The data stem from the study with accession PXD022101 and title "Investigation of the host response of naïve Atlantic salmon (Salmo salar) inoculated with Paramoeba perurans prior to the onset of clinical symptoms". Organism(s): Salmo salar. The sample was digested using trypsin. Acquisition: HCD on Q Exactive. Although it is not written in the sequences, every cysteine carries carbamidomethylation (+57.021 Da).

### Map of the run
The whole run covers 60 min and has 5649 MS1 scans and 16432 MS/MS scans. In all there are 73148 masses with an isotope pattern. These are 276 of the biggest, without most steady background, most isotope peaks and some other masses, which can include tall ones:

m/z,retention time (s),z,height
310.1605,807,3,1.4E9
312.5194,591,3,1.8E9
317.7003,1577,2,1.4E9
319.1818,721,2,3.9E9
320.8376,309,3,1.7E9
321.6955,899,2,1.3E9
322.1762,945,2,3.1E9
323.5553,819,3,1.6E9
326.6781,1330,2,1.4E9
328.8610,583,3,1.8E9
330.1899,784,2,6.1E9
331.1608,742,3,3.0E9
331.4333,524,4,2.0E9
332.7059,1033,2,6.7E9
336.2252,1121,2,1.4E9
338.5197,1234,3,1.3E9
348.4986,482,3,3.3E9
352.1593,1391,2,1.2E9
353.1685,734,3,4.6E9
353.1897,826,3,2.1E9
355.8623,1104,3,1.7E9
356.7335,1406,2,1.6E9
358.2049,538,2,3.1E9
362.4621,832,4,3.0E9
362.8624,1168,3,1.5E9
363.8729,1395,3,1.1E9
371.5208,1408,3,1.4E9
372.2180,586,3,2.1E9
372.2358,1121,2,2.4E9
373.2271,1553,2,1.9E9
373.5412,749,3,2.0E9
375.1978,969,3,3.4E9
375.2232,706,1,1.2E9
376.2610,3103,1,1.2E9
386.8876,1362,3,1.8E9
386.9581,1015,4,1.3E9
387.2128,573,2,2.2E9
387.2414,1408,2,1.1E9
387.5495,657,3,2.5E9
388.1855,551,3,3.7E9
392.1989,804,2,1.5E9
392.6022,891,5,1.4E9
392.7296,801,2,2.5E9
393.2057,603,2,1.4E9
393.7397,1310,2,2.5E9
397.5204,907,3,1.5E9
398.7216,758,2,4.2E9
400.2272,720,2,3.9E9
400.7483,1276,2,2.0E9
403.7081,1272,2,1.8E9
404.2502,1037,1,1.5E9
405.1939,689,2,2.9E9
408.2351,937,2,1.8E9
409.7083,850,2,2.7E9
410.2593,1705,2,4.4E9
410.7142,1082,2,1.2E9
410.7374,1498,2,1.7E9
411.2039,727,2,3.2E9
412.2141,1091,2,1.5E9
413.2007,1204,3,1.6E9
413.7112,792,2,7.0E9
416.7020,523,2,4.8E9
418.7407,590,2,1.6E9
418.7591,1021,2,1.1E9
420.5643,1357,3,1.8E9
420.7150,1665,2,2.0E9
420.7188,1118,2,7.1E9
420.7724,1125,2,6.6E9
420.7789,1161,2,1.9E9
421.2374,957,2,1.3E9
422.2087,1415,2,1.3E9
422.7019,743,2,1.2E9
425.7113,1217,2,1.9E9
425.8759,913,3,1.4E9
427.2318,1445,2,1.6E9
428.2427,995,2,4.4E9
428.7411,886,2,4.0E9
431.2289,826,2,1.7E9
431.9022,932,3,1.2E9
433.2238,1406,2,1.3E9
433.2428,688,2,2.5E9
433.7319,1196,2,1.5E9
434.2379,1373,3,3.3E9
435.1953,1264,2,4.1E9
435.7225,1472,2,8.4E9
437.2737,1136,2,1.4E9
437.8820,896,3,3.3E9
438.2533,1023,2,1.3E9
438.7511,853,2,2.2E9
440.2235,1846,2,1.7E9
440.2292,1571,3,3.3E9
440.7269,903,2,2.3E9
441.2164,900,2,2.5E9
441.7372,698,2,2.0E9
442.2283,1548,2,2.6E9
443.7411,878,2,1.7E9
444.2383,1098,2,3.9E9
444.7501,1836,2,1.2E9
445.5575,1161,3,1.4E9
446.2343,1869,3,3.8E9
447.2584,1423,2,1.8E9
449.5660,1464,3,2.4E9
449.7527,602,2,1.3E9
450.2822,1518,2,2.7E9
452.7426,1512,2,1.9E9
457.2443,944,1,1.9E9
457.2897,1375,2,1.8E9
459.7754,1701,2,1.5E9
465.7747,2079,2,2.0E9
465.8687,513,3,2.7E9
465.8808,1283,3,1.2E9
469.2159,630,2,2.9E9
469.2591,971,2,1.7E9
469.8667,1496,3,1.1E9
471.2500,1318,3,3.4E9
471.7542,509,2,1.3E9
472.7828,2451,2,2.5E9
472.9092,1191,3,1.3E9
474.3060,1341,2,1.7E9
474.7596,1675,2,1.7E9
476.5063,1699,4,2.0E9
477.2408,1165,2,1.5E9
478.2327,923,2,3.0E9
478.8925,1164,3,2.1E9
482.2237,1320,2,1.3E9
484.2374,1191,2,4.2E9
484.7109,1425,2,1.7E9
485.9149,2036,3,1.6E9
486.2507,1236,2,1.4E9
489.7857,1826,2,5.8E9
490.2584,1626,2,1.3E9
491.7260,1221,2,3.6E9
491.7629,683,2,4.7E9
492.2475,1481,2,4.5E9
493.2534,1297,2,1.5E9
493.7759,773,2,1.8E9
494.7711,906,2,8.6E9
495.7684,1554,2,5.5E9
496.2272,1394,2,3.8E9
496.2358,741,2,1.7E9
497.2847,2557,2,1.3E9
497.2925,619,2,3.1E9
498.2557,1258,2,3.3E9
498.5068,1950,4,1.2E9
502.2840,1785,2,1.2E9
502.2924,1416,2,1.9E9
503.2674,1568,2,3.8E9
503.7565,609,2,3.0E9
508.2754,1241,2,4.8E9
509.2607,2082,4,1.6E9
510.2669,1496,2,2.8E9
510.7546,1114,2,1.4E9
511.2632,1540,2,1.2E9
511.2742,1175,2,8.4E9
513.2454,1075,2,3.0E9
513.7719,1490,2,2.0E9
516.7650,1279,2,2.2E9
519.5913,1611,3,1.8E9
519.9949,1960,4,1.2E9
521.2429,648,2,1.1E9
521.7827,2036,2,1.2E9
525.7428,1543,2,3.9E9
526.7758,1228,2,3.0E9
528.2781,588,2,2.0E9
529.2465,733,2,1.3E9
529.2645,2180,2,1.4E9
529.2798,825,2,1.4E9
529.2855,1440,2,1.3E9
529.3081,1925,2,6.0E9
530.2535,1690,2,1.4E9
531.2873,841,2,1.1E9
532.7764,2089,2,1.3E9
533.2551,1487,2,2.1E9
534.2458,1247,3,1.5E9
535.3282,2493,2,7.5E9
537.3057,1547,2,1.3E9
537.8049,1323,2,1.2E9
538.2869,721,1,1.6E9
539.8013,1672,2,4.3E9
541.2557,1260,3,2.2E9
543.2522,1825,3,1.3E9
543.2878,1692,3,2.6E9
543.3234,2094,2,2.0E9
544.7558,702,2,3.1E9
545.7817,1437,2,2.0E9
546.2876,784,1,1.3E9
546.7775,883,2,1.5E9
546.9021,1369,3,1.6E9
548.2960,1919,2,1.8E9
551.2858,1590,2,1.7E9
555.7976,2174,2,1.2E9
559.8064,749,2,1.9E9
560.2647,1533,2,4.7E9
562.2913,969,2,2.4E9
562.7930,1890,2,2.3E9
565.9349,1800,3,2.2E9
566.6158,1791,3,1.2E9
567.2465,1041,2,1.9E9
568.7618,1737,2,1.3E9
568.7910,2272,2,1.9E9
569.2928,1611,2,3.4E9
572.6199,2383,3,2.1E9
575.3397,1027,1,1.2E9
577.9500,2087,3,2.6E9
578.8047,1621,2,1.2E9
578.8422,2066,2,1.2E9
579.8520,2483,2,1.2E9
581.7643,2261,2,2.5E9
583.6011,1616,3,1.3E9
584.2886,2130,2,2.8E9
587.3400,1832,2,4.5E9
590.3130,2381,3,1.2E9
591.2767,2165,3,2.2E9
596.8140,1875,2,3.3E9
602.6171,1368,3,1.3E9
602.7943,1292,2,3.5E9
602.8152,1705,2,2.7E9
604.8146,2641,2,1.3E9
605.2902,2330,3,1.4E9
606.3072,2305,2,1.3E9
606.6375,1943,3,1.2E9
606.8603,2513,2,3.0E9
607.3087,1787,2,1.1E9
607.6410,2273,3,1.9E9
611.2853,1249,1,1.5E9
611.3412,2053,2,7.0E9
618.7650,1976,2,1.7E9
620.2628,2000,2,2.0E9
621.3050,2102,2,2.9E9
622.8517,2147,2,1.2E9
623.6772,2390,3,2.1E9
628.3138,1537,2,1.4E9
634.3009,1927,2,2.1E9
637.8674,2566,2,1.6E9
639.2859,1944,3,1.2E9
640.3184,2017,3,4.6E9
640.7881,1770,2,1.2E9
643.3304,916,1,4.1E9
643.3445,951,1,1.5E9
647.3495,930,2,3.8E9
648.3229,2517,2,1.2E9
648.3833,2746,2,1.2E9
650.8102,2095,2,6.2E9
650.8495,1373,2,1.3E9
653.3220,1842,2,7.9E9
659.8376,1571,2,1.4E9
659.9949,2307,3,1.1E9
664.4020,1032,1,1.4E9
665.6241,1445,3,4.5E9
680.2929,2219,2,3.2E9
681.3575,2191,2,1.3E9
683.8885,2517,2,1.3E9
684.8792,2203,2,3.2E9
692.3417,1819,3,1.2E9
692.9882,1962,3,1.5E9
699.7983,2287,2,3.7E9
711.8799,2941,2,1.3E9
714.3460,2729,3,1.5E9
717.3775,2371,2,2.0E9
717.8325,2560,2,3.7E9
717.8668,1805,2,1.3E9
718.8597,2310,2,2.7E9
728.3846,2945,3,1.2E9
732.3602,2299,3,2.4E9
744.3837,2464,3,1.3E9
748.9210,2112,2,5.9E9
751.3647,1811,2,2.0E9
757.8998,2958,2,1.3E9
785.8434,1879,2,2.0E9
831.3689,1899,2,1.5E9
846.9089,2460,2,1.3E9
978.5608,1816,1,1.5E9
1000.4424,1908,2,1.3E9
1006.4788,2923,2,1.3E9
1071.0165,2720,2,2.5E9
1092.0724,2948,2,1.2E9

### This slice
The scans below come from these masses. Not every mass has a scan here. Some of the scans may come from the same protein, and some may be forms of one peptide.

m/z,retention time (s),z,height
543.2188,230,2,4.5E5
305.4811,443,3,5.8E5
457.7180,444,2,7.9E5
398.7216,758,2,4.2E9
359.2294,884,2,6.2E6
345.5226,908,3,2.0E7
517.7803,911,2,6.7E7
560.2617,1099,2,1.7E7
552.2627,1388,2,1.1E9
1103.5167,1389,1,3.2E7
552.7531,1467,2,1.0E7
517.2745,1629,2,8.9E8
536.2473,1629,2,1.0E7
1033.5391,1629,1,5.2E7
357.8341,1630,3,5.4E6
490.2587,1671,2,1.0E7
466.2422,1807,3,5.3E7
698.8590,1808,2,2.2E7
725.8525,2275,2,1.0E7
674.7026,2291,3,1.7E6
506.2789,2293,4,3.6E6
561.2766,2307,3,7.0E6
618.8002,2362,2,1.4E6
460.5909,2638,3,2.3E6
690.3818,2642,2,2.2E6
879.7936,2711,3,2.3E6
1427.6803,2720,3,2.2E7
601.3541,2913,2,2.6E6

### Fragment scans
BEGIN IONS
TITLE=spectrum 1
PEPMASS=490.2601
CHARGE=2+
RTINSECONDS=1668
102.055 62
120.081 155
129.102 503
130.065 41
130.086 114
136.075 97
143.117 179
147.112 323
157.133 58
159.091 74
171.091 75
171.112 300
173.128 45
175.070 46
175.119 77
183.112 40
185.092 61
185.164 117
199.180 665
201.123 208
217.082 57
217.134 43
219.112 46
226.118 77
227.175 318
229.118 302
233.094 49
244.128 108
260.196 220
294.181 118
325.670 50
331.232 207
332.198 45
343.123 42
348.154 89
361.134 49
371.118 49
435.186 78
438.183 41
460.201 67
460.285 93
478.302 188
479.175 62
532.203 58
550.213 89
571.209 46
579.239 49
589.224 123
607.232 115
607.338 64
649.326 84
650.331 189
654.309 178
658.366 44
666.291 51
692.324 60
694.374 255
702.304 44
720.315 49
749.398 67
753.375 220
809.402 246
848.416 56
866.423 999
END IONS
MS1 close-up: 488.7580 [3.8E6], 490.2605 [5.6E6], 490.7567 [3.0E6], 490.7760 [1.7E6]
Peptide call: IGDSEFAIK
Assignment confidence: 99%
Source protein: Apolipoprotein C-I (APOC1, B5XE16)
Annotation: 102.055 [Imm-E], 120.081 [Imm-F], 129.102 [y1-H2O], 130.086 [y1-NH3], 143.117 [a2], 147.112 [y1], 171.112 [b2], 260.196 [y2], 331.232 [y3], 332.198 [int. FAI], 348.154 [int. EFA], 435.186 [int. SEFA], 478.302 [y4], 479.175 [int. DSEF], 607.338 [y5], 692.324 [a7], 694.374 [y6], 702.304 [b7-H2O], 720.315 [b7], 809.402 [y7], 848.416 [y8-H2O], 866.423 [y8]

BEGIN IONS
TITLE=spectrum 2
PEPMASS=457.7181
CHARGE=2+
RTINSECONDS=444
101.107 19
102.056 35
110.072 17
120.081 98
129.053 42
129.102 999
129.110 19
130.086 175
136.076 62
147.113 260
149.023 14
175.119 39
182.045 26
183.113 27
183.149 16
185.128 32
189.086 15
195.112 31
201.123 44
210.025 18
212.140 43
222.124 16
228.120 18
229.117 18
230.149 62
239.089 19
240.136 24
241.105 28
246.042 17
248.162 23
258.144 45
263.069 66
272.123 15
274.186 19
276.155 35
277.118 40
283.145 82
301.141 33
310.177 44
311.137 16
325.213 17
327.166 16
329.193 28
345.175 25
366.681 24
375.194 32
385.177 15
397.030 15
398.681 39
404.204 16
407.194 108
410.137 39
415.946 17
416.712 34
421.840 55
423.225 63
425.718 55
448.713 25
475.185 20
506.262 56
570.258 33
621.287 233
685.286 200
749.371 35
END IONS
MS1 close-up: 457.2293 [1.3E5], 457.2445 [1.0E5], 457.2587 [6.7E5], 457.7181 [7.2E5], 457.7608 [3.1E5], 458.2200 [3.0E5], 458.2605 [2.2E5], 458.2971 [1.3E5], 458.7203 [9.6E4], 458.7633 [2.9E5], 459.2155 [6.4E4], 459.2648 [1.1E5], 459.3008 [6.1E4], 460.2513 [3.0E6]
Peptide call: TKDM(ox)FEK
Assignment confidence: 99%
Source protein: Apolipoprotein C-I (APOC1, B5XE16)
Annotation: 101.107 [Imm-K], 102.056 [Imm-E], 120.081 [Imm-F], 129.102 [y1-H2O], 130.086 [y1-NH3], 147.113 [y1], 212.140 [b2-H2O], 230.149 [b2], 258.144 [y2-H2O], 276.155 [y2], 277.118 [y4-NH3 2+], 311.137 [b5-H2O 2+], 327.166 [b3-H2O], 345.175 [b3], 375.194 [y6-CH4SO 2+], 398.681 [y6-NH3 2+], 407.194 [y6 2+], 410.137 [int. DM(ox)F], 423.225 [y3], 425.718 [precursor-CH4SO 2+], 448.713 [precursor-H2O 2+], 475.185 [b4-NH3], 506.262 [y4-CH4SO], 570.258 [y4], 621.287 [y5-CH4SO], 685.286 [y5]

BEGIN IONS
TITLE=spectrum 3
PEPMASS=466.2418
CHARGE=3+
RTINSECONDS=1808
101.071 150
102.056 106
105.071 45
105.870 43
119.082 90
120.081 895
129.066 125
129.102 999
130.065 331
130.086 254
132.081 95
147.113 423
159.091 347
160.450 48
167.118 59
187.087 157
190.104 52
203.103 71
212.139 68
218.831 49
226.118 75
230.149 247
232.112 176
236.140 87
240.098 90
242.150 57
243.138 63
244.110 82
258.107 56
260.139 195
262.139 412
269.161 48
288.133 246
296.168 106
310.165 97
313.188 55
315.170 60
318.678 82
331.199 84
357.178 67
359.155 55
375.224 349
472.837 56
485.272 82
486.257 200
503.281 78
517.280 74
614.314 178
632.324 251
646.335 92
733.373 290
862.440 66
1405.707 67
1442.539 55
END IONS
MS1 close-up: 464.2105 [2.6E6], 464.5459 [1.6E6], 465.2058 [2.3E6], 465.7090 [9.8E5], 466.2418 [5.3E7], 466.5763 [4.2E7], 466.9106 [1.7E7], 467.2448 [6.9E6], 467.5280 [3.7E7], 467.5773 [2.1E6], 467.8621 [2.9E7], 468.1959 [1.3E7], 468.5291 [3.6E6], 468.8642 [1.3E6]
Peptide call: TKTWFTEQLDK
Assignment confidence: 99%
Source protein: Apolipoprotein C-I (APOC1, B5XE16)
Annotation: 101.071 [Imm-Q], 102.056 [Imm-E], 120.081 [Imm-F], 129.102 [y1-H2O], 130.086 [y1-NH3], 147.113 [y1], 159.091 [Imm-W], 212.139 [b2-H2O], 230.149 [b2], 240.098 [int. EQ-H2O], 242.150 [int. QL], 243.138 [y4-H2O 2+], 258.107 [int. EQ], 260.139 [int. TW-CO], 262.139 [y2], 288.133 [int. TW], 313.188 [b3-H2O], 331.199 [b3], 357.178 [int. QLD], 359.155 [int. TEQ], 375.224 [y3], 485.272 [y4-H2O], 486.257 [y4-NH3], 503.281 [y4], 517.280 [b4], 614.314 [y5-H2O], 632.324 [y5], 646.335 [b5-H2O], 733.373 [y6], 862.440 [y7-H2O]

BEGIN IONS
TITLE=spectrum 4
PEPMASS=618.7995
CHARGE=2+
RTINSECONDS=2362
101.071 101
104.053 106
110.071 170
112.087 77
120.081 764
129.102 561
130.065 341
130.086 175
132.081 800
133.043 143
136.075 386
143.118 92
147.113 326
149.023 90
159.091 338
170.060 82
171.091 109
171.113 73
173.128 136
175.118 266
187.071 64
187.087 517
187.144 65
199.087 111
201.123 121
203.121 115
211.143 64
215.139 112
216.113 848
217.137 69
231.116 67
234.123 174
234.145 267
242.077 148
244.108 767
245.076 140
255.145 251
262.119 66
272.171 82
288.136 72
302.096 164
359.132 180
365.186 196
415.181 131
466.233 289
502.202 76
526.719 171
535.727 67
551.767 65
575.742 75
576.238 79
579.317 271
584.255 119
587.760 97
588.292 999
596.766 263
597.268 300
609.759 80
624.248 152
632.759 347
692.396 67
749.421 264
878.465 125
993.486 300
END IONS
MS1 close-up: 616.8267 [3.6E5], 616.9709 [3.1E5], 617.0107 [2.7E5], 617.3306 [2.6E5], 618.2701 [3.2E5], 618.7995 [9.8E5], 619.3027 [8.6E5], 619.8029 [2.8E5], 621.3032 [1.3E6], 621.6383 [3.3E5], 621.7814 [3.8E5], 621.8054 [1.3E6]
Peptide call: GWDEGILTMSK
Assignment confidence: 99%
Source protein: peptidylprolyl isomerase (LOC106608082, A0A1S3SA94)
Annotation: 104.053 [Imm-M], 129.102 [y1-H2O], 130.086 [y1-NH3], 147.113 [y1], 159.091 [Imm-W], 216.113 [a2], 234.145 [y2], 244.108 [b2], 302.096 [int. DEG], 359.132 [b3], 365.186 [y3], 415.181 [int. DEGI], 466.233 [y4], 579.317 [y5], 692.396 [y6], 749.421 [y7], 878.465 [y8], 993.486 [y9]

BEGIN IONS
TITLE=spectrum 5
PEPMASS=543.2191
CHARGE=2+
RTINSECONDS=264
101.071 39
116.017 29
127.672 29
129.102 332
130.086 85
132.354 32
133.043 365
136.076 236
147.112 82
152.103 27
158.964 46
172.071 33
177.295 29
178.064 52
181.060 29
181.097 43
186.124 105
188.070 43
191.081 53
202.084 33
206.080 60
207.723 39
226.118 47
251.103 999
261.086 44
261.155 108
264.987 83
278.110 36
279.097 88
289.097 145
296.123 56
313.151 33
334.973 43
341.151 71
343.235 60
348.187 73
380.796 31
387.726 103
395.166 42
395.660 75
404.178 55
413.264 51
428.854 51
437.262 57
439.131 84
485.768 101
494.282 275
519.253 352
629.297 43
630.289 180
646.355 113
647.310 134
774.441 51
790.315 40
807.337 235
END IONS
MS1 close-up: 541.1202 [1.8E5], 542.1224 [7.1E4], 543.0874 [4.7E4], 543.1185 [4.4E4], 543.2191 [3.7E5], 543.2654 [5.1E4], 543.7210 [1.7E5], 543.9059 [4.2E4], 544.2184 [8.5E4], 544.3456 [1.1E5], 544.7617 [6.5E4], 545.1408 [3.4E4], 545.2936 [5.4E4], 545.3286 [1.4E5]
Peptide call: DYCQGNSNK
Assignment confidence: 99%
Source protein: Protein AMBP (AMBP, B5XD04)
Annotation: 101.071 [Imm-Q], 129.102 [y1-H2O], 130.086 [y1-NH3], 133.043 [Imm-C(cam)], 136.076 [Imm-Y], 147.112 [y1], 172.071 [int. GN], 251.103 [a2], 261.086 [b2-H2O], 261.155 [y2], 279.097 [b2], 289.097 [int. CQ], 348.187 [y3], 395.166 [y7-H2O 2+], 395.660 [y7-NH3 2+], 404.178 [y7 2+], 439.131 [b3], 519.253 [y5], 629.297 [y6-H2O], 630.289 [y6-NH3], 647.310 [y6], 790.315 [y7-NH3], 807.337 [y7]

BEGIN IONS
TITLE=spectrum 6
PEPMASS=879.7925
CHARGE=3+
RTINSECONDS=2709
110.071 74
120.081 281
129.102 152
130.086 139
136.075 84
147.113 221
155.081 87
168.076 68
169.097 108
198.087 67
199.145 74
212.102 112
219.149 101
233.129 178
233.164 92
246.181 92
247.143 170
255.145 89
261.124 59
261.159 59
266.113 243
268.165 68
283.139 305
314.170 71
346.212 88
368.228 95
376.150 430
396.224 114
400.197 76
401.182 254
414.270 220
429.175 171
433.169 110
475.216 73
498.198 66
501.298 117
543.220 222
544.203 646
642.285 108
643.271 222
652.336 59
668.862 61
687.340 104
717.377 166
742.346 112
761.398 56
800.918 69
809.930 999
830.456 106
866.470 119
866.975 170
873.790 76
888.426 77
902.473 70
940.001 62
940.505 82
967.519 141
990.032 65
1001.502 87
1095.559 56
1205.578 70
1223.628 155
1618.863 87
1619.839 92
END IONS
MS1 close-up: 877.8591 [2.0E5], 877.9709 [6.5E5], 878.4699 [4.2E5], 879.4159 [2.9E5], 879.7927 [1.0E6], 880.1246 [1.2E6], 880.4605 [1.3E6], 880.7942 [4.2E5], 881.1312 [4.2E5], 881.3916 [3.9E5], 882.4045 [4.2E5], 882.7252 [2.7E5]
Peptide call: QGPYDVVFLPGGALGAQHLSESPAVK
Assignment confidence: 99%
Source protein: protein deglycase (park7, A0A1S3LC77)
Annotation: 110.071 [Imm-H], 120.081 [Imm-F], 129.102 [y1-H2O], 130.086 [y1-NH3], 136.075 [Imm-Y], 147.113 [y1], 155.081 [int. GP], 168.076 [b2-H2O], 169.097 [int. PA], 199.145 [int. VV], 212.102 [int. PGG], 219.149 [int. VF-CO], 233.129 [int. PY-CO], 233.164 [int. FL-CO], 246.181 [y2], 247.143 [int. VF], 255.145 [a3], 261.124 [int. PY], 261.159 [int. FL], 266.113 [b3-NH3], 268.165 [int. LPG], 283.139 [b3], 314.170 [int. DVV], 346.212 [int. VVF], 376.150 [int. PYD], 396.224 [int. PGGAL], 414.270 [y4], 429.175 [b4-NH3], 433.169 [int. GPYD], 475.216 [int. PYDV], 501.298 [y5], 543.220 [b5-H2O], 544.203 [b5-NH3], 642.285 [b6-H2O], 643.271 [b6-NH3], 668.862 [y13 2+], 717.377 [y7], 742.346 [b7-NH3], 761.398 [y16 2+], 800.918 [y17-H2O 2+], 809.930 [y17 2+], 830.456 [y8], 866.470 [y18 2+], 866.975 [y18 2+ 13C], 873.790 [precursor-H2O 3+], 888.426 [b8-H2O], 940.001 [y19 2+], 940.505 [y19 2+ 13C], 967.519 [y9], 1001.502 [b9-H2O], 1095.559 [y10], 1223.628 [y12], 1618.863 [y17]

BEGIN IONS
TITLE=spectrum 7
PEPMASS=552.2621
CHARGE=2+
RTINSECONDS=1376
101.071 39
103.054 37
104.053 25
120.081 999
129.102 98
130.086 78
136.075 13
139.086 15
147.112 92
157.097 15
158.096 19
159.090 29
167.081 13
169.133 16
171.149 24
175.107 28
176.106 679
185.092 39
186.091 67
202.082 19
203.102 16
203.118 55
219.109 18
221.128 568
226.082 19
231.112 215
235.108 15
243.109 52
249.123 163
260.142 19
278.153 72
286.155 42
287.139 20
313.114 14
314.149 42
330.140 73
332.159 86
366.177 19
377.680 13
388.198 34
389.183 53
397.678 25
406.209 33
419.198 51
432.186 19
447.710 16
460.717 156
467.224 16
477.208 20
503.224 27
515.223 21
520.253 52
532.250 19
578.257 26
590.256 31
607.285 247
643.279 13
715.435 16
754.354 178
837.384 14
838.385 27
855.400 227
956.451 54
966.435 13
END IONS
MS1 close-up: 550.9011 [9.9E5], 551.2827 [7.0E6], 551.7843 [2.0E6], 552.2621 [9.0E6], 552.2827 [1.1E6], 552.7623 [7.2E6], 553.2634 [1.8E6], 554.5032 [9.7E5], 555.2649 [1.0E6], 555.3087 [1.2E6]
Peptide call: FTTFSNQMK
Assignment confidence: 99%
Source protein: Apolipoprotein C-I (APOC1, B5XE16)
Annotation: 101.071 [Imm-Q], 104.053 [Imm-M], 120.081 [Imm-F], 129.102 [y1-H2O], 130.086 [y1-NH3], 147.112 [y1], 175.107 [int. TT-CO], 185.092 [int. TT-H2O], 202.082 [int. SN], 203.102 [int. TT], 221.128 [a2], 231.112 [b2-H2O], 235.108 [int. FS], 243.109 [int. NQ], 249.123 [b2], 260.142 [y2-H2O], 278.153 [y2], 330.140 [int. SNQ], 332.159 [b3-H2O], 377.680 [y6 2+], 388.198 [y3-H2O], 389.183 [y3-NH3], 406.209 [y3], 419.198 [y7-H2O 2+], 477.208 [int. FSNQ], 503.224 [y4-NH3], 520.253 [y4], 590.256 [y5-NH3], 607.285 [y5], 754.354 [y6], 837.384 [y7-H2O], 855.400 [y7], 956.451 [y8]

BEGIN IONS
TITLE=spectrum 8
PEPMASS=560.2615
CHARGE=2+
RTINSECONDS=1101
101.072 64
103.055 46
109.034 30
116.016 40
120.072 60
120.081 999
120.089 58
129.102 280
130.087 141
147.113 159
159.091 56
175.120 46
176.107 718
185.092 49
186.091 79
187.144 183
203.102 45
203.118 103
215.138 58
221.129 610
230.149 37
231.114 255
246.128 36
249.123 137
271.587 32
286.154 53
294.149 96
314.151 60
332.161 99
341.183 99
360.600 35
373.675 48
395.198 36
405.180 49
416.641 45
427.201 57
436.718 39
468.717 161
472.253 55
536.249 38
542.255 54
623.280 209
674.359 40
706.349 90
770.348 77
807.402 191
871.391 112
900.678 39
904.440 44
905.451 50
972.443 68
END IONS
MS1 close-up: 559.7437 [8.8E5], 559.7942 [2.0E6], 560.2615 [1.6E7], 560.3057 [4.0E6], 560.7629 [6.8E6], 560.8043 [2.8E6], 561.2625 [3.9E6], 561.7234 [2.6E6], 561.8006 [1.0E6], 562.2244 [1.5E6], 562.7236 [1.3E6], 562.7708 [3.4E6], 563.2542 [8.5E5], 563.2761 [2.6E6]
Against scan 7, the neutral mass is about 16.00 Da heavier. The peaks in common include that scan's b2 and y1. Moved by the same mass: that scan's y2 to 294.149, y4 to 536.249, y5 to 623.280, y6 to 770.348, y7 to 871.391.
Peptide call: FTTFSNQM(ox)K
Assignment confidence: 99%
Source protein: Apolipoprotein C-I (APOC1, B5XE16)
Annotation: 101.072 [Imm-Q], 120.081 [Imm-F], 129.102 [y1-H2O], 130.087 [y1-NH3], 147.113 [y1], 185.092 [int. TT-H2O], 203.102 [int. TT], 221.129 [a2], 230.149 [y2-CH4SO], 231.114 [b2-H2O], 249.123 [b2], 294.149 [y2], 332.161 [b3-H2O], 405.180 [y3-NH3], 427.201 [y7-H2O 2+], 472.253 [y4-CH4SO], 536.249 [y4], 623.280 [y5], 706.349 [y6-CH4SO], 770.348 [y6], 807.402 [y7-CH4SO], 871.391 [y7], 972.443 [y8]

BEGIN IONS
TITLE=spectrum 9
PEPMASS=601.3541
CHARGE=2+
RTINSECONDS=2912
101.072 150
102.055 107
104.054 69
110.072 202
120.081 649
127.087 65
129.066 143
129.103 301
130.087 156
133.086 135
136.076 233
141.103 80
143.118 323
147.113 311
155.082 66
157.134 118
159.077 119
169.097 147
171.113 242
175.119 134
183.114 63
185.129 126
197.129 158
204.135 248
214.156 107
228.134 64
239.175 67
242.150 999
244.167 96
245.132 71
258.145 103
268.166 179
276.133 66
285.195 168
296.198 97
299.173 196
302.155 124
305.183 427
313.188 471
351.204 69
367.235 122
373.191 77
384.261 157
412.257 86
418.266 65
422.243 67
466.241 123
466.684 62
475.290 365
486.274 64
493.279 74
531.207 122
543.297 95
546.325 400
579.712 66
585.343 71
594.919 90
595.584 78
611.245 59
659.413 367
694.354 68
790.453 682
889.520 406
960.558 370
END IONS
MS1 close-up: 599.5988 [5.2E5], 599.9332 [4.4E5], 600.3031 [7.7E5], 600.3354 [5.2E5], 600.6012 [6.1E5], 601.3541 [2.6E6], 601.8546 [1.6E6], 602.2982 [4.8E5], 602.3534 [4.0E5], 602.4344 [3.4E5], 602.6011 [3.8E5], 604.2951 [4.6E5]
Peptide call: AGIAVMLAGLTGK
Assignment confidence: 99%
Source protein: protein deglycase (park7, A0A1S3LC77)
Annotation: 101.072 [a2], 104.054 [Imm-M], 129.066 [b2], 129.103 [y1-H2O], 130.087 [y1-NH3], 143.118 [int. GI-CO], 147.113 [y1], 157.134 [int. IA-CO], 159.077 [int. TG], 171.113 [int. GI], 185.129 [int. IA], 204.135 [y2], 214.156 [a3], 242.150 [b3], 245.132 [int. ML], 285.195 [a4], 302.155 [int. AVM], 305.183 [y3], 313.188 [b4], 373.191 [int. MLAG], 384.261 [a5], 412.257 [b5], 418.266 [y4], 475.290 [y5], 543.297 [b6], 546.325 [y6], 659.413 [y7], 790.453 [y8], 889.520 [y9], 960.558 [y10]

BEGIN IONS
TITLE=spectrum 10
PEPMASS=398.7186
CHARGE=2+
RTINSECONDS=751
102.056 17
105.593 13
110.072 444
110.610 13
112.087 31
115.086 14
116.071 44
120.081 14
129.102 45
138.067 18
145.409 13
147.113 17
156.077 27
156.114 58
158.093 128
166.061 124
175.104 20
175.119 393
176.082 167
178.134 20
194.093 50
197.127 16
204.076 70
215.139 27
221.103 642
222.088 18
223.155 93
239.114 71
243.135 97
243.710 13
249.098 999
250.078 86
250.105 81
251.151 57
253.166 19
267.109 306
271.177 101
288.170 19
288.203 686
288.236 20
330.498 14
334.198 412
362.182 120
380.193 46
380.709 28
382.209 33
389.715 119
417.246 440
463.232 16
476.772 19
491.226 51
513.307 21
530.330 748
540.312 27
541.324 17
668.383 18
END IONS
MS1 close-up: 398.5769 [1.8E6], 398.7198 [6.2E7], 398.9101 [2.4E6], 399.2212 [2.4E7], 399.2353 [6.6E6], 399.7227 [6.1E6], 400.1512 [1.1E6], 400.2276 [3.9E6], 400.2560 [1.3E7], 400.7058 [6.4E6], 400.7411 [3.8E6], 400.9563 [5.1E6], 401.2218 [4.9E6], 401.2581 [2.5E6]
Peptide call: QPPGELR
Assignment confidence: 90%
Source protein: Histone-lysine N-methyltransferase, H3 lysine-79 specific (LOC106584426, A0A1S3PCB8)
Annotation: 102.056 [Imm-E], 112.087 [Imm-R-NH3], 158.093 [y1-NH3], 175.119 [y1], 271.177 [y2-NH3], 288.203 [y2], 362.182 [b4-H2O], 380.193 [b4], 389.715 [precursor-H2O 2+], 417.246 [y3], 491.226 [b5-H2O]

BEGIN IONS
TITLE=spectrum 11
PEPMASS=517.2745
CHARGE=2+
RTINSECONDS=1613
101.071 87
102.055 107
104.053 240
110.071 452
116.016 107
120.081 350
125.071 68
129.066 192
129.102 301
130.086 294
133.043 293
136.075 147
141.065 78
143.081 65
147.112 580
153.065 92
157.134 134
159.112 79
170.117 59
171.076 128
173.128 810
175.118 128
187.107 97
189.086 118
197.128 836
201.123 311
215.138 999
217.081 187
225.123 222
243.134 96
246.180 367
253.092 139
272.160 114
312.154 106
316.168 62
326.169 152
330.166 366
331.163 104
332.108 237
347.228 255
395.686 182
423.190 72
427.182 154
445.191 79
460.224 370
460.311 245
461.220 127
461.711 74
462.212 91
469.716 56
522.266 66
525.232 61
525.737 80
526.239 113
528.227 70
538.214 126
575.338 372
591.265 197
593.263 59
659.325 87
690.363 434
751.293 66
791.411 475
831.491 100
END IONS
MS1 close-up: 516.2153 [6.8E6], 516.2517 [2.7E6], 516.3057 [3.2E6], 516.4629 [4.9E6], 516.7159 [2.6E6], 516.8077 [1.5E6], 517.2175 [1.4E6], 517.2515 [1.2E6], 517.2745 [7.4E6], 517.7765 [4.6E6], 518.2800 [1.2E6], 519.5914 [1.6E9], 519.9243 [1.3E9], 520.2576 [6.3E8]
Peptide call: ELTDDLTVK
Assignment confidence: 99%
Source protein: Apolipoprotein C-I (APOC1, B5XE16)
Annotation: 102.055 [a1], 129.102 [y1-H2O], 130.086 [y1-NH3], 147.112 [y1], 215.138 [a2], 225.123 [b2-H2O], 243.134 [b2], 246.180 [y2], 312.154 [int. LTD-H2O], 326.169 [b3-H2O], 330.166 [int. LTD], 332.108 [int. TDD], 347.228 [y3], 445.191 [int. LTDD], 460.311 [y4], 575.338 [y5], 690.363 [y6], 791.411 [y7]

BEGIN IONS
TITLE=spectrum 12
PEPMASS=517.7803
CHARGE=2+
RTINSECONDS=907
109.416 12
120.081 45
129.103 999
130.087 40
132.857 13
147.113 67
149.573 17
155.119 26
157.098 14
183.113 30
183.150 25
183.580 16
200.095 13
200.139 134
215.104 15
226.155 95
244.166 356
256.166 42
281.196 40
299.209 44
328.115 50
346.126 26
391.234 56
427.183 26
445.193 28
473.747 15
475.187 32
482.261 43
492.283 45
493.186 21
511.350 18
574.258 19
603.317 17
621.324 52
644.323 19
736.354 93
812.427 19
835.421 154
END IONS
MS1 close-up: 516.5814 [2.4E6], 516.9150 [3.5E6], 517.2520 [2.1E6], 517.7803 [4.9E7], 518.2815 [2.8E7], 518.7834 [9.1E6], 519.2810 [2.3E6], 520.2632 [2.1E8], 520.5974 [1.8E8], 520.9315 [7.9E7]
Peptide call: AKVDETFPK
Assignment confidence: 99%
Source protein: Apolipoprotein C-I (APOC1, B5XE16)
Annotation: 120.081 [Imm-F], 129.103 [y1-H2O], 130.087 [y1-NH3], 147.113 [y1], 183.113 [b2-NH3], 200.139 [b2], 215.104 [int. VD], 226.155 [y2-H2O], 244.166 [y2], 281.196 [b3-H2O], 299.209 [b3], 328.115 [int. DET-H2O], 346.126 [int. DET], 391.234 [y3], 445.193 [int. VDET], 473.747 [y8-NH3 2+], 482.261 [y8 2+], 492.283 [y4], 603.317 [y5-H2O], 621.324 [y5], 644.323 [b6], 736.354 [y6], 835.421 [y7]

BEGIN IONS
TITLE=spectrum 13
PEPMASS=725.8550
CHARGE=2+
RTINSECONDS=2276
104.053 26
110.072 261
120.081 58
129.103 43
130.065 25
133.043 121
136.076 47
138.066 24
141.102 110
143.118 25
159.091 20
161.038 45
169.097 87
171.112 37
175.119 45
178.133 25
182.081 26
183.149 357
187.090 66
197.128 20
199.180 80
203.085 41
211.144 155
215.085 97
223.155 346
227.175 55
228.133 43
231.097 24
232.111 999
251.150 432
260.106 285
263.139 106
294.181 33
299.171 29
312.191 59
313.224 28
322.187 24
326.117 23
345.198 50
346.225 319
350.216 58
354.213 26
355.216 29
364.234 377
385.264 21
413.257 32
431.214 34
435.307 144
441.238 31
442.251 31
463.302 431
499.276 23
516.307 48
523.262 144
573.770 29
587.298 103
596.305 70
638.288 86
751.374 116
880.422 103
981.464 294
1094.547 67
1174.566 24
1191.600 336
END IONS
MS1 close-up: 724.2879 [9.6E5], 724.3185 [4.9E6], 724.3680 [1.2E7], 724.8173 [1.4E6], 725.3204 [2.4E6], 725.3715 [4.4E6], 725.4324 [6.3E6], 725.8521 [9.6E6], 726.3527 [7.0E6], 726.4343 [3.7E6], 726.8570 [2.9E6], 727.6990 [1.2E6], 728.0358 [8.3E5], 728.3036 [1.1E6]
Peptide call: CVPLTELDSNFR
Assignment confidence: 99%
Source protein: GDH/6PGL endoplasmic bifunctional protein (LOC106582765, A0A1S3P282)
Annotation: 120.081 [Imm-F], 133.043 [a1], 175.119 [y1], 232.111 [a2], 260.106 [b2], 294.181 [int. PLT-H2O], 312.191 [int. PLT], 322.187 [y2], 441.238 [int. PLTE], 523.262 [y4], 587.298 [y10-H2O 2+], 596.305 [y10 2+], 638.288 [y5], 751.374 [y6], 880.422 [y7], 981.464 [y8], 1094.547 [y9], 1174.566 [y10-NH3], 1191.600 [y10]

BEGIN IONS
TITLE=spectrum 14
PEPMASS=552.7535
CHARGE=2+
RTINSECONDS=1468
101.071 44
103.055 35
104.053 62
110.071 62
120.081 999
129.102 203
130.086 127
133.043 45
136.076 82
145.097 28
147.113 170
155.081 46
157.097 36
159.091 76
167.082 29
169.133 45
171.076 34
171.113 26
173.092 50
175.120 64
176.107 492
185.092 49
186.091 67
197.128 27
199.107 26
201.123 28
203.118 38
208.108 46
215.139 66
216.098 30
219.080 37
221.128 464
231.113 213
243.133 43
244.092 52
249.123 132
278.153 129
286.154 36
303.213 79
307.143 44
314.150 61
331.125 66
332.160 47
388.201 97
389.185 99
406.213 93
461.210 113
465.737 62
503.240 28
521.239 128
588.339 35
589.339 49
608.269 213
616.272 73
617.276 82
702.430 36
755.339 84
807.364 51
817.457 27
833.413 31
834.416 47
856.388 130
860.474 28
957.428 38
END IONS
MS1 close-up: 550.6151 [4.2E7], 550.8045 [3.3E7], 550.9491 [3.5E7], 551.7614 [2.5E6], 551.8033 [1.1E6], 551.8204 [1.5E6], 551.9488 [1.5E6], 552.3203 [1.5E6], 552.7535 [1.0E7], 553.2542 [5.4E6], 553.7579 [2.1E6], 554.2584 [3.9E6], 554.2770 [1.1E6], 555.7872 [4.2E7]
Against scan 7, this peptide measures about 0.98 Da heavier. Shared peaks include scan 7's b2, y1, y2 and y3. Shifted by that mass: scan 7's y4 to 521.239, y5 to 608.269, y6 to 755.339, y7 to 856.388, y8 to 957.428.
Peptide call: FTTFSN(deam)QMK
Assignment confidence: 99%
Source protein: Apolipoprotein C-I (APOC1, B5XE16)
Annotation: 101.071 [Imm-Q], 104.053 [Imm-M], 120.081 [Imm-F], 129.102 [y1-H2O], 130.086 [y1-NH3], 147.113 [y1], 216.098 [int. N(deam)Q-CO], 221.128 [a2], 231.113 [b2-H2O], 244.092 [int. N(deam)Q], 249.123 [b2], 278.153 [y2], 331.125 [int. SN(deam)Q], 332.160 [b3-H2O], 388.201 [y3-H2O], 389.185 [y3-NH3], 406.213 [y3], 521.239 [y4], 608.269 [y5], 755.339 [y6], 856.388 [y7], 957.428 [y8]

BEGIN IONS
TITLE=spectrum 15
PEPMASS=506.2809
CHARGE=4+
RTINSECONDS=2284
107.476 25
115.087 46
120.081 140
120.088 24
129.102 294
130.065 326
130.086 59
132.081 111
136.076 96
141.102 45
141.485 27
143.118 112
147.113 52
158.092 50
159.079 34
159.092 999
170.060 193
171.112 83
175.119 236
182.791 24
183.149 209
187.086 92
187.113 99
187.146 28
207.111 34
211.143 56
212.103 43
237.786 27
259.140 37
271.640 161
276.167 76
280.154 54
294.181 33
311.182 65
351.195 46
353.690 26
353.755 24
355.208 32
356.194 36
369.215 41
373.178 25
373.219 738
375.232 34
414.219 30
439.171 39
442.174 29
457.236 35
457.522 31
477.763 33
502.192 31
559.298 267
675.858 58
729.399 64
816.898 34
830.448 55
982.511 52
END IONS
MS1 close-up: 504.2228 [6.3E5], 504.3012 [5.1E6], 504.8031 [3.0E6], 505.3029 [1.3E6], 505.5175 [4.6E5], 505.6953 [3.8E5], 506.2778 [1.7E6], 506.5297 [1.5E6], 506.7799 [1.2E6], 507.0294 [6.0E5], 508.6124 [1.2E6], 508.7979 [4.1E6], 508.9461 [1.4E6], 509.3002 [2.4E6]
Peptide call: VKDNPNKWPITGIWPTR
Assignment confidence: 99%
Source protein: GDH/6PGL endoplasmic bifunctional protein (LOC106582765, A0A1S3P282)
Annotation: 143.118 [int. GI-CO], 158.092 [y1-NH3], 159.092 [Imm-W], 171.112 [int. GI], 175.119 [y1], 187.113 [y3 2+], 211.143 [b2-NH3], 212.103 [int. NP], 259.140 [y2-NH3], 271.640 [y4-NH3 2+], 276.167 [y2], 280.154 [y4 2+], 355.208 [y3-H2O], 356.194 [y3-NH3], 369.215 [int. PITG], 373.219 [y3], 457.236 [b4], 559.298 [y4], 675.858 [b12 2+], 729.399 [y6], 830.448 [y7], 982.511 [b8]

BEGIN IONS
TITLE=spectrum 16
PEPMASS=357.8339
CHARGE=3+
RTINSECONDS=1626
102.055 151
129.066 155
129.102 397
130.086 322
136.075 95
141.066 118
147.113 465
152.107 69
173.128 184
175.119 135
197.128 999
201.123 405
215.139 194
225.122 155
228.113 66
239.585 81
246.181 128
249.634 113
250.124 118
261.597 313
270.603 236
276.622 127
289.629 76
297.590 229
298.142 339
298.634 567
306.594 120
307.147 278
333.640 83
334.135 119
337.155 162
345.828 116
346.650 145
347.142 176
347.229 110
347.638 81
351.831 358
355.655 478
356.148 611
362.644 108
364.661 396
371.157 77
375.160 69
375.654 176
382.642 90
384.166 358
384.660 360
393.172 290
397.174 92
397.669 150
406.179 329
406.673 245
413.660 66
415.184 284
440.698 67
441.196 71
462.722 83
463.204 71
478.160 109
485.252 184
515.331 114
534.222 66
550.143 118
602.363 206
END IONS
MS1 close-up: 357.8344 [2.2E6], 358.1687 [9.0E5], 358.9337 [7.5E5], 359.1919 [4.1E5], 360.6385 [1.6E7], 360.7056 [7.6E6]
Against scan 11, this peptide measures about 37.95 Da heavier. Recurring here: that scan's y1, y2 and y3.
Peptide call: ELTDDLTVK with a calcium ion in place of two protons (+37.947 Da); the site is not settled
Assignment confidence: 90%
Source protein: Apolipoprotein C-I (APOC1, B5XE16)
Annotation: 102.055 [a1], 129.102 [y1-H2O], 130.086 [y1-NH3], 147.113 [y1], 173.128 [int. TV-CO], 201.123 [int. TV], 215.139 [a2], 225.122 [b2-H2O], 246.181 [y2], 298.142 [y5-H2O 2+], 298.634 [y5-NH3 2+], 307.147 [y5 2+], 347.229 [y3], 351.831 [precursor-H2O 3+], 355.655 [y6-H2O 2+], 356.148 [y6-NH3 2+], 364.661 [y6 2+], 406.179 [y7-H2O 2+], 406.673 [y7-NH3 2+], 415.184 [y7 2+], 441.196 [b4-H2O], 462.722 [y8-H2O 2+]

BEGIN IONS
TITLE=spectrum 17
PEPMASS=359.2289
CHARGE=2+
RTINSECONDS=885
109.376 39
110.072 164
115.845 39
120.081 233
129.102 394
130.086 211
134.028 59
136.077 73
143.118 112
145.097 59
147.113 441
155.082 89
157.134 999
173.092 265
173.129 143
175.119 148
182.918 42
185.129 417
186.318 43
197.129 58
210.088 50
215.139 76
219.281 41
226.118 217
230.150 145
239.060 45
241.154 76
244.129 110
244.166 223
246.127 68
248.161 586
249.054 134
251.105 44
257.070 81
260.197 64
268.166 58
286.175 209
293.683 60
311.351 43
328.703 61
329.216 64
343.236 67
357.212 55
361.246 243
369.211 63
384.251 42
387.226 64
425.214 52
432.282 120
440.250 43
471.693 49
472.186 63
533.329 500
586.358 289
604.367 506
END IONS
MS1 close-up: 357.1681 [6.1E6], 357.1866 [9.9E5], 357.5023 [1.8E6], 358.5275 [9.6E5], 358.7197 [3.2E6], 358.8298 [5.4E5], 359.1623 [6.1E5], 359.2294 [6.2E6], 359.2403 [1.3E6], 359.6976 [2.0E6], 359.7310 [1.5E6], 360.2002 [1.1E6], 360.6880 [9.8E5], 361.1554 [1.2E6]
Peptide call: LATALTK
Assignment confidence: 99%
Source protein: Tropomyosin alpha-1 chain (LOC106562411, A0A1S3KVP3)
Annotation: 129.102 [y1-H2O], 130.086 [y1-NH3], 145.097 [int. AT-CO], 147.113 [y1], 155.082 [int. AT-H2O], 157.134 [a2], 173.092 [int. AT], 185.129 [b2], 197.129 [int. LT-H2O], 215.139 [int. LT], 226.118 [int. ATA-H2O], 230.150 [y2-H2O], 244.129 [int. ATA], 248.161 [y2], 268.166 [b3-H2O], 286.175 [b3], 293.683 [y6-H2O 2+], 329.216 [a4], 343.236 [y3-H2O], 357.212 [b4], 361.246 [y3], 387.226 [int. TALT], 432.282 [y4], 533.329 [y5], 586.358 [y6-H2O], 604.367 [y6]

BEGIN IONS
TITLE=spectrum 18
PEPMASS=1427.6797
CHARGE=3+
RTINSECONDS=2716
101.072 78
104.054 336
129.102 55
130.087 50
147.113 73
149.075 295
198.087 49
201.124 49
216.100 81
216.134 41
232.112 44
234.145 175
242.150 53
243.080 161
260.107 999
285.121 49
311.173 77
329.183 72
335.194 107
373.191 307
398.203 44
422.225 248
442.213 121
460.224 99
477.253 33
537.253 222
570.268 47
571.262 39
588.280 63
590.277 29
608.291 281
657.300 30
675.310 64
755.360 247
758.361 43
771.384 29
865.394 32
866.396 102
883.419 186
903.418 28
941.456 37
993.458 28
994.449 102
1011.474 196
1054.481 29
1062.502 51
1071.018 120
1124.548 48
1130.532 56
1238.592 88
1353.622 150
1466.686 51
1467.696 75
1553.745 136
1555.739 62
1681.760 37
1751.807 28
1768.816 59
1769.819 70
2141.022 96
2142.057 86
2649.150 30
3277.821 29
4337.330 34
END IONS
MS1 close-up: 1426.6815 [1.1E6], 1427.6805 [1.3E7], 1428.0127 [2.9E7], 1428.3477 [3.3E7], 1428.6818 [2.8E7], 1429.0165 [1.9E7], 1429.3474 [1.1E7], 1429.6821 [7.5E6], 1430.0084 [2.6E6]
Peptide call: no reliable match

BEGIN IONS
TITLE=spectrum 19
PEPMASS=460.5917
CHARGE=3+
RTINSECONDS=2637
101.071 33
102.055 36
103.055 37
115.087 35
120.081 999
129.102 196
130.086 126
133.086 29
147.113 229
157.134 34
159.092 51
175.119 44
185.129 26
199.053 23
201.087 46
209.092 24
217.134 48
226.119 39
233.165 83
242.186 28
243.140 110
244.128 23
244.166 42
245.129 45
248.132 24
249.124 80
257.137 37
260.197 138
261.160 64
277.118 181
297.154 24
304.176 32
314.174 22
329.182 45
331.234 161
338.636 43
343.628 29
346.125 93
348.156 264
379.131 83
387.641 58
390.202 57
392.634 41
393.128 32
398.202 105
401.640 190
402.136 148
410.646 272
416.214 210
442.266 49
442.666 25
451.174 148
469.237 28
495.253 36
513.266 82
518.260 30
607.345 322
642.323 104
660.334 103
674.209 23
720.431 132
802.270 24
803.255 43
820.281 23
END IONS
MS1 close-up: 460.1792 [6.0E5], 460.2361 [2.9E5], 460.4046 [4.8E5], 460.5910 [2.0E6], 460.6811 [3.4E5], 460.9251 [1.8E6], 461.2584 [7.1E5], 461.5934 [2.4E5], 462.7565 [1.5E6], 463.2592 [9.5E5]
Peptide call: DKATPFLFEALK
Assignment confidence: 99%
Source protein: GDH/6PGL endoplasmic bifunctional protein (LOC106582765, A0A1S3P282)
Annotation: 102.055 [Imm-E], 120.081 [Imm-F], 129.102 [y1-H2O], 130.086 [y1-NH3], 147.113 [y1], 157.134 [int. AL-CO], 185.129 [int. AL], 201.087 [int. EA], 217.134 [int. PF-CO], 226.119 [b2-H2O], 233.165 [int. FL-CO], 242.186 [y2-H2O], 244.128 [b2], 245.129 [int. PF], 248.132 [b5-H2O 2+], 249.124 [int. FE-CO], 257.137 [b5 2+], 260.197 [y2], 261.160 [int. FL], 277.118 [int. FE], 297.154 [b3-H2O], 304.176 [y5 2+], 331.234 [y3], 348.156 [int. FEA], 390.202 [int. LFE], 398.202 [b4-H2O], 416.214 [b4], 442.266 [y4-H2O], 495.253 [b5-H2O], 513.266 [b5], 607.345 [y5], 642.323 [b6-H2O], 660.334 [b6], 720.431 [y6]

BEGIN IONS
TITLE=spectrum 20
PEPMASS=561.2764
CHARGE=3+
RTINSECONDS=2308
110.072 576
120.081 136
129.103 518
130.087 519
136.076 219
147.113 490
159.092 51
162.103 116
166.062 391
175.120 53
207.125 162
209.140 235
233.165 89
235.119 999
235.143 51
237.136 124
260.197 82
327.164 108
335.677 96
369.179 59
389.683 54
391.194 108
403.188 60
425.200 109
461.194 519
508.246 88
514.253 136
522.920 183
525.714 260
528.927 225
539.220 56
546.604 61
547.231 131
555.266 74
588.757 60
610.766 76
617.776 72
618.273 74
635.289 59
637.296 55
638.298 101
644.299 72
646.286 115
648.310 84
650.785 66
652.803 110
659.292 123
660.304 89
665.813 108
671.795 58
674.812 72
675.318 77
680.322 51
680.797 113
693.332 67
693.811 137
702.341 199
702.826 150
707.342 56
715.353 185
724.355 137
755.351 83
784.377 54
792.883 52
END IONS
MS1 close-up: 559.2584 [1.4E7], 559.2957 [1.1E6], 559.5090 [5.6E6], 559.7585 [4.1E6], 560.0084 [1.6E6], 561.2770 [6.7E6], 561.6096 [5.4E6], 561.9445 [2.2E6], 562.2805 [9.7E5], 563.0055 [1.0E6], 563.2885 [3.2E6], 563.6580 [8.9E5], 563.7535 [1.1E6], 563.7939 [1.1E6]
Peptide call: unassigned

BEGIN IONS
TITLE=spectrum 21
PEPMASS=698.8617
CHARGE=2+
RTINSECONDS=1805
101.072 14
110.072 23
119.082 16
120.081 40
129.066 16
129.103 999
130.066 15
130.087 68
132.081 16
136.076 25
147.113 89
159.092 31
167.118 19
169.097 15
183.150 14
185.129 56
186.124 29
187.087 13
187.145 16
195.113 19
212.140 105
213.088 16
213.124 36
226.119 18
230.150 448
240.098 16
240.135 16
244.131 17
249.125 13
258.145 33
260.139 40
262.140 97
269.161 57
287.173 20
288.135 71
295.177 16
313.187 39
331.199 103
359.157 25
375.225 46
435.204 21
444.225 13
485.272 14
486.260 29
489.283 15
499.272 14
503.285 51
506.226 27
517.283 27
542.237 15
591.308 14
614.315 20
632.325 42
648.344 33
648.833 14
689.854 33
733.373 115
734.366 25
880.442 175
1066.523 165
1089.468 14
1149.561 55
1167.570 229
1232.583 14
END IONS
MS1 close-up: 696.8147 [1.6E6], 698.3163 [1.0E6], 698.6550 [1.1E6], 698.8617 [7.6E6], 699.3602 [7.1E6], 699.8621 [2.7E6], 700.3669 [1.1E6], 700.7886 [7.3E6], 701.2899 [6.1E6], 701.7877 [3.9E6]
The same neutral mass as scan 3, at another charge and at about the same time. The peaks in common include scan 3's b3, b4, y1, y2, y3, y4, y5 and y6.
Peptide call: TKTWFTEQLDK
Assignment confidence: 99%
Source protein: Apolipoprotein C-I (APOC1, B5XE16)
Annotation: 101.072 [Imm-Q], 120.081 [Imm-F], 129.103 [y1-H2O], 130.087 [y1-NH3], 147.113 [y1], 159.092 [Imm-W], 212.140 [b2-H2O], 213.124 [b2-NH3], 230.150 [b2], 244.131 [y2-H2O], 249.125 [int. FT], 260.139 [int. TW-CO], 262.140 [y2], 288.135 [int. TW], 313.187 [b3-H2O], 331.199 [b3], 359.157 [int. TEQ], 375.225 [y3], 435.204 [int. TWF], 485.272 [y4-H2O], 486.260 [y4-NH3], 489.283 [a4], 499.272 [b4-H2O], 503.285 [y4], 506.226 [int. FTEQ], 517.283 [b4], 614.315 [y5-H2O], 632.325 [y5], 648.344 [y10 2+], 689.854 [precursor-H2O 2+], 733.373 [y6], 880.442 [y7], 1066.523 [y8], 1149.561 [y9-H2O], 1167.570 [y9]

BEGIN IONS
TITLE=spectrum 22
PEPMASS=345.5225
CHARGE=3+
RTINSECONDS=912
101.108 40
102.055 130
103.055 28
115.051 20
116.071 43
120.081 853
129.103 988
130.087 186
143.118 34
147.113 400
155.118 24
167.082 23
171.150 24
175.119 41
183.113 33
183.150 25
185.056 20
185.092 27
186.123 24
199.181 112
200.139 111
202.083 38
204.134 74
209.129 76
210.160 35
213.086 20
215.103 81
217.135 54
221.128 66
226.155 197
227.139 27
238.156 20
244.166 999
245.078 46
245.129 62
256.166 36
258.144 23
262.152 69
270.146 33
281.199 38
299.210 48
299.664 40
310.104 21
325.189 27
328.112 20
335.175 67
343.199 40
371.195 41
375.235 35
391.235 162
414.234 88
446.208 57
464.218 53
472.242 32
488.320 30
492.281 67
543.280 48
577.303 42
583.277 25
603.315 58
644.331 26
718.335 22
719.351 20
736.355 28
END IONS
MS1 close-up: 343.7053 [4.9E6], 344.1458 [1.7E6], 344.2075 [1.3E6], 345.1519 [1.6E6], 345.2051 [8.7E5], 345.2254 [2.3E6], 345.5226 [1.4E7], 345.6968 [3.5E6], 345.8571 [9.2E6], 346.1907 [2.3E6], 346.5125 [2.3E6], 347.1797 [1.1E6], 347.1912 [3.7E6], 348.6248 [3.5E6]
Same neutral mass as scan 12, in a different charge state and at about the same time. The peaks in common include that scan's b2, b3, b6, y1, y2, y3, y4 and y6.
Peptide call: AKVDETFPK
Assignment confidence: 99%
Source protein: Apolipoprotein C-I (APOC1, B5XE16)
Annotation: 101.108 [Imm-K], 102.055 [Imm-E], 120.081 [Imm-F], 129.103 [y1-H2O], 130.087 [y1-NH3], 147.113 [y1], 183.113 [b2-NH3], 200.139 [b2], 215.103 [int. VD], 217.135 [int. FP-CO], 226.155 [y2-H2O], 227.139 [y2-NH3], 244.166 [y2], 245.078 [int. DE], 245.129 [int. FP], 281.199 [b3-H2O], 299.210 [b3], 343.199 [int. KVD], 391.235 [y3], 414.234 [b4], 472.242 [int. KVDE], 492.281 [y4], 543.280 [b5], 603.315 [y5-H2O], 644.331 [b6], 718.335 [y6-H2O], 736.355 [y6]

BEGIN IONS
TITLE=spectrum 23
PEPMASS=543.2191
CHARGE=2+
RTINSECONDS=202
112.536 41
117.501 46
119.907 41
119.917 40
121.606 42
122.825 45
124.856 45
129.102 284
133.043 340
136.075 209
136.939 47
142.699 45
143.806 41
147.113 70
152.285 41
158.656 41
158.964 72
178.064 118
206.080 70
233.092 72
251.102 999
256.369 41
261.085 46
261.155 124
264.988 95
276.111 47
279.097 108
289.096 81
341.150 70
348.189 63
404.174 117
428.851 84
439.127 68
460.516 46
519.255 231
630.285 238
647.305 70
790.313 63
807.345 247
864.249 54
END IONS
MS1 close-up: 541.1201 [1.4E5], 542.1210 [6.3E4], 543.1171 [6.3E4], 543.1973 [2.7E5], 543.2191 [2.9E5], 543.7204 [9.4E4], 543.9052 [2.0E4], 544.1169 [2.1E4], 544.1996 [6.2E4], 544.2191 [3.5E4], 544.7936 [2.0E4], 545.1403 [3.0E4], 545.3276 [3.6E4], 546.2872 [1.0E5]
Same precursor as scan 5. The peaks in common include that scan's b3, y1, y2, y3, y5, y6, y7 and y7 2+.
Peptide call: DYCQGNSNK
Assignment confidence: 99%
Source protein: Protein AMBP (AMBP, B5XD04)
Annotation: 129.102 [y1-H2O], 133.043 [Imm-C(cam)], 136.075 [Imm-Y], 147.113 [y1], 251.102 [a2], 261.085 [b2-H2O], 261.155 [y2], 279.097 [b2], 289.096 [int. CQ], 348.189 [y3], 404.174 [y7 2+], 439.127 [b3], 519.255 [y5], 630.285 [y6-NH3], 647.305 [y6], 790.313 [y7-NH3], 807.345 [y7]

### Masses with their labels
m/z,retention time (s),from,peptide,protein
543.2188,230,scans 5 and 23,DYCQGNSNK,AMBP
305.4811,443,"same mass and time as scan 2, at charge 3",TKDM(ox)FEK,APOC1
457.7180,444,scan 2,TKDM(ox)FEK,APOC1
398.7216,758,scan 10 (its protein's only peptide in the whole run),QPPGELR,"Histone-lysine N-methyltransferase, H3 lysine-79 specific (A0A1S3PCB8) (rests on one peptide)"
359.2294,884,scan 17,LATALTK,Tropomyosin alpha-1 chain (A0A1S3KVP3)
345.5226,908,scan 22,AKVDETFPK,APOC1
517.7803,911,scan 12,AKVDETFPK,APOC1
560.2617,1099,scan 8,FTTFSNQM(ox)K,APOC1
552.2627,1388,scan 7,FTTFSNQMK,APOC1
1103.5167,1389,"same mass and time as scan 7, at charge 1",FTTFSNQMK,APOC1
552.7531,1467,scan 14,FTTFSN(deam)QMK,APOC1
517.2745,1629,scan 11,ELTDDLTVK,APOC1
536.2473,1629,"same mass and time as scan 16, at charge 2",ELTDDLTVK with a calcium ion in place of two protons (+37.947 Da) (unlocalised),APOC1
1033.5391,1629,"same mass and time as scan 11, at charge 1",ELTDDLTVK,APOC1
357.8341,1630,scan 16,"ELTDDLTVK plus a calcium ion in place of two protons (+37.947 Da), site not determined",APOC1
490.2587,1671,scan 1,IGDSEFAIK,APOC1
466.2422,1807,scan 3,TKTWFTEQLDK,APOC1
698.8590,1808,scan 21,TKTWFTEQLDK,APOC1
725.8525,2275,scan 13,CVPLTELDSNFR,GDH/6PGL endoplasmic bifunctional protein (A0A1S3P282)
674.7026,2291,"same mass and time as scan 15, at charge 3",VKDNPNKWPITGIWPTR,GDH/6PGL endoplasmic bifunctional protein (A0A1S3P282)
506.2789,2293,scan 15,VKDNPNKWPITGIWPTR,GDH/6PGL endoplasmic bifunctional protein (A0A1S3P282)
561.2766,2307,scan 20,unlabelled,-
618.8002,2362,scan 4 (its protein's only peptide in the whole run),GWDEGILTMSK,peptidylprolyl isomerase (A0A1S3SA94) (rests on one peptide)
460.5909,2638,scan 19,DKATPFLFEALK,GDH/6PGL endoplasmic bifunctional protein (A0A1S3P282)
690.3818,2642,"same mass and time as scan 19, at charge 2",DKATPFLFEALK,GDH/6PGL endoplasmic bifunctional protein (A0A1S3P282)
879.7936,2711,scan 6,QGPYDVVFLPGGALGAQHLSESPAVK,park7
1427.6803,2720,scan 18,unlabelled,-
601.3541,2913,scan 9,AGIAVMLAGLTGK,park7

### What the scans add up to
- Scans 1, 2, 3, 7, 8, 11, 12, 14, 16, 21 and 22: 6 peptides of Apolipoprotein C-I (APOC1, B5XE16). These scans cover residues 31-75 and 78-86 of its 88 residues.
- Scans 6 and 9: 2 peptides of protein deglycase (park7, A0A1S3LC77). These scans cover residues 29-41 and 64-89 of its 189 residues.
- Scans 13, 15 and 19: 3 peptides of GDH/6PGL endoplasmic bifunctional protein (LOC106582765, A0A1S3P282). These scans cover residues 79-90, 627-638 and 765-781 of its 795 residues.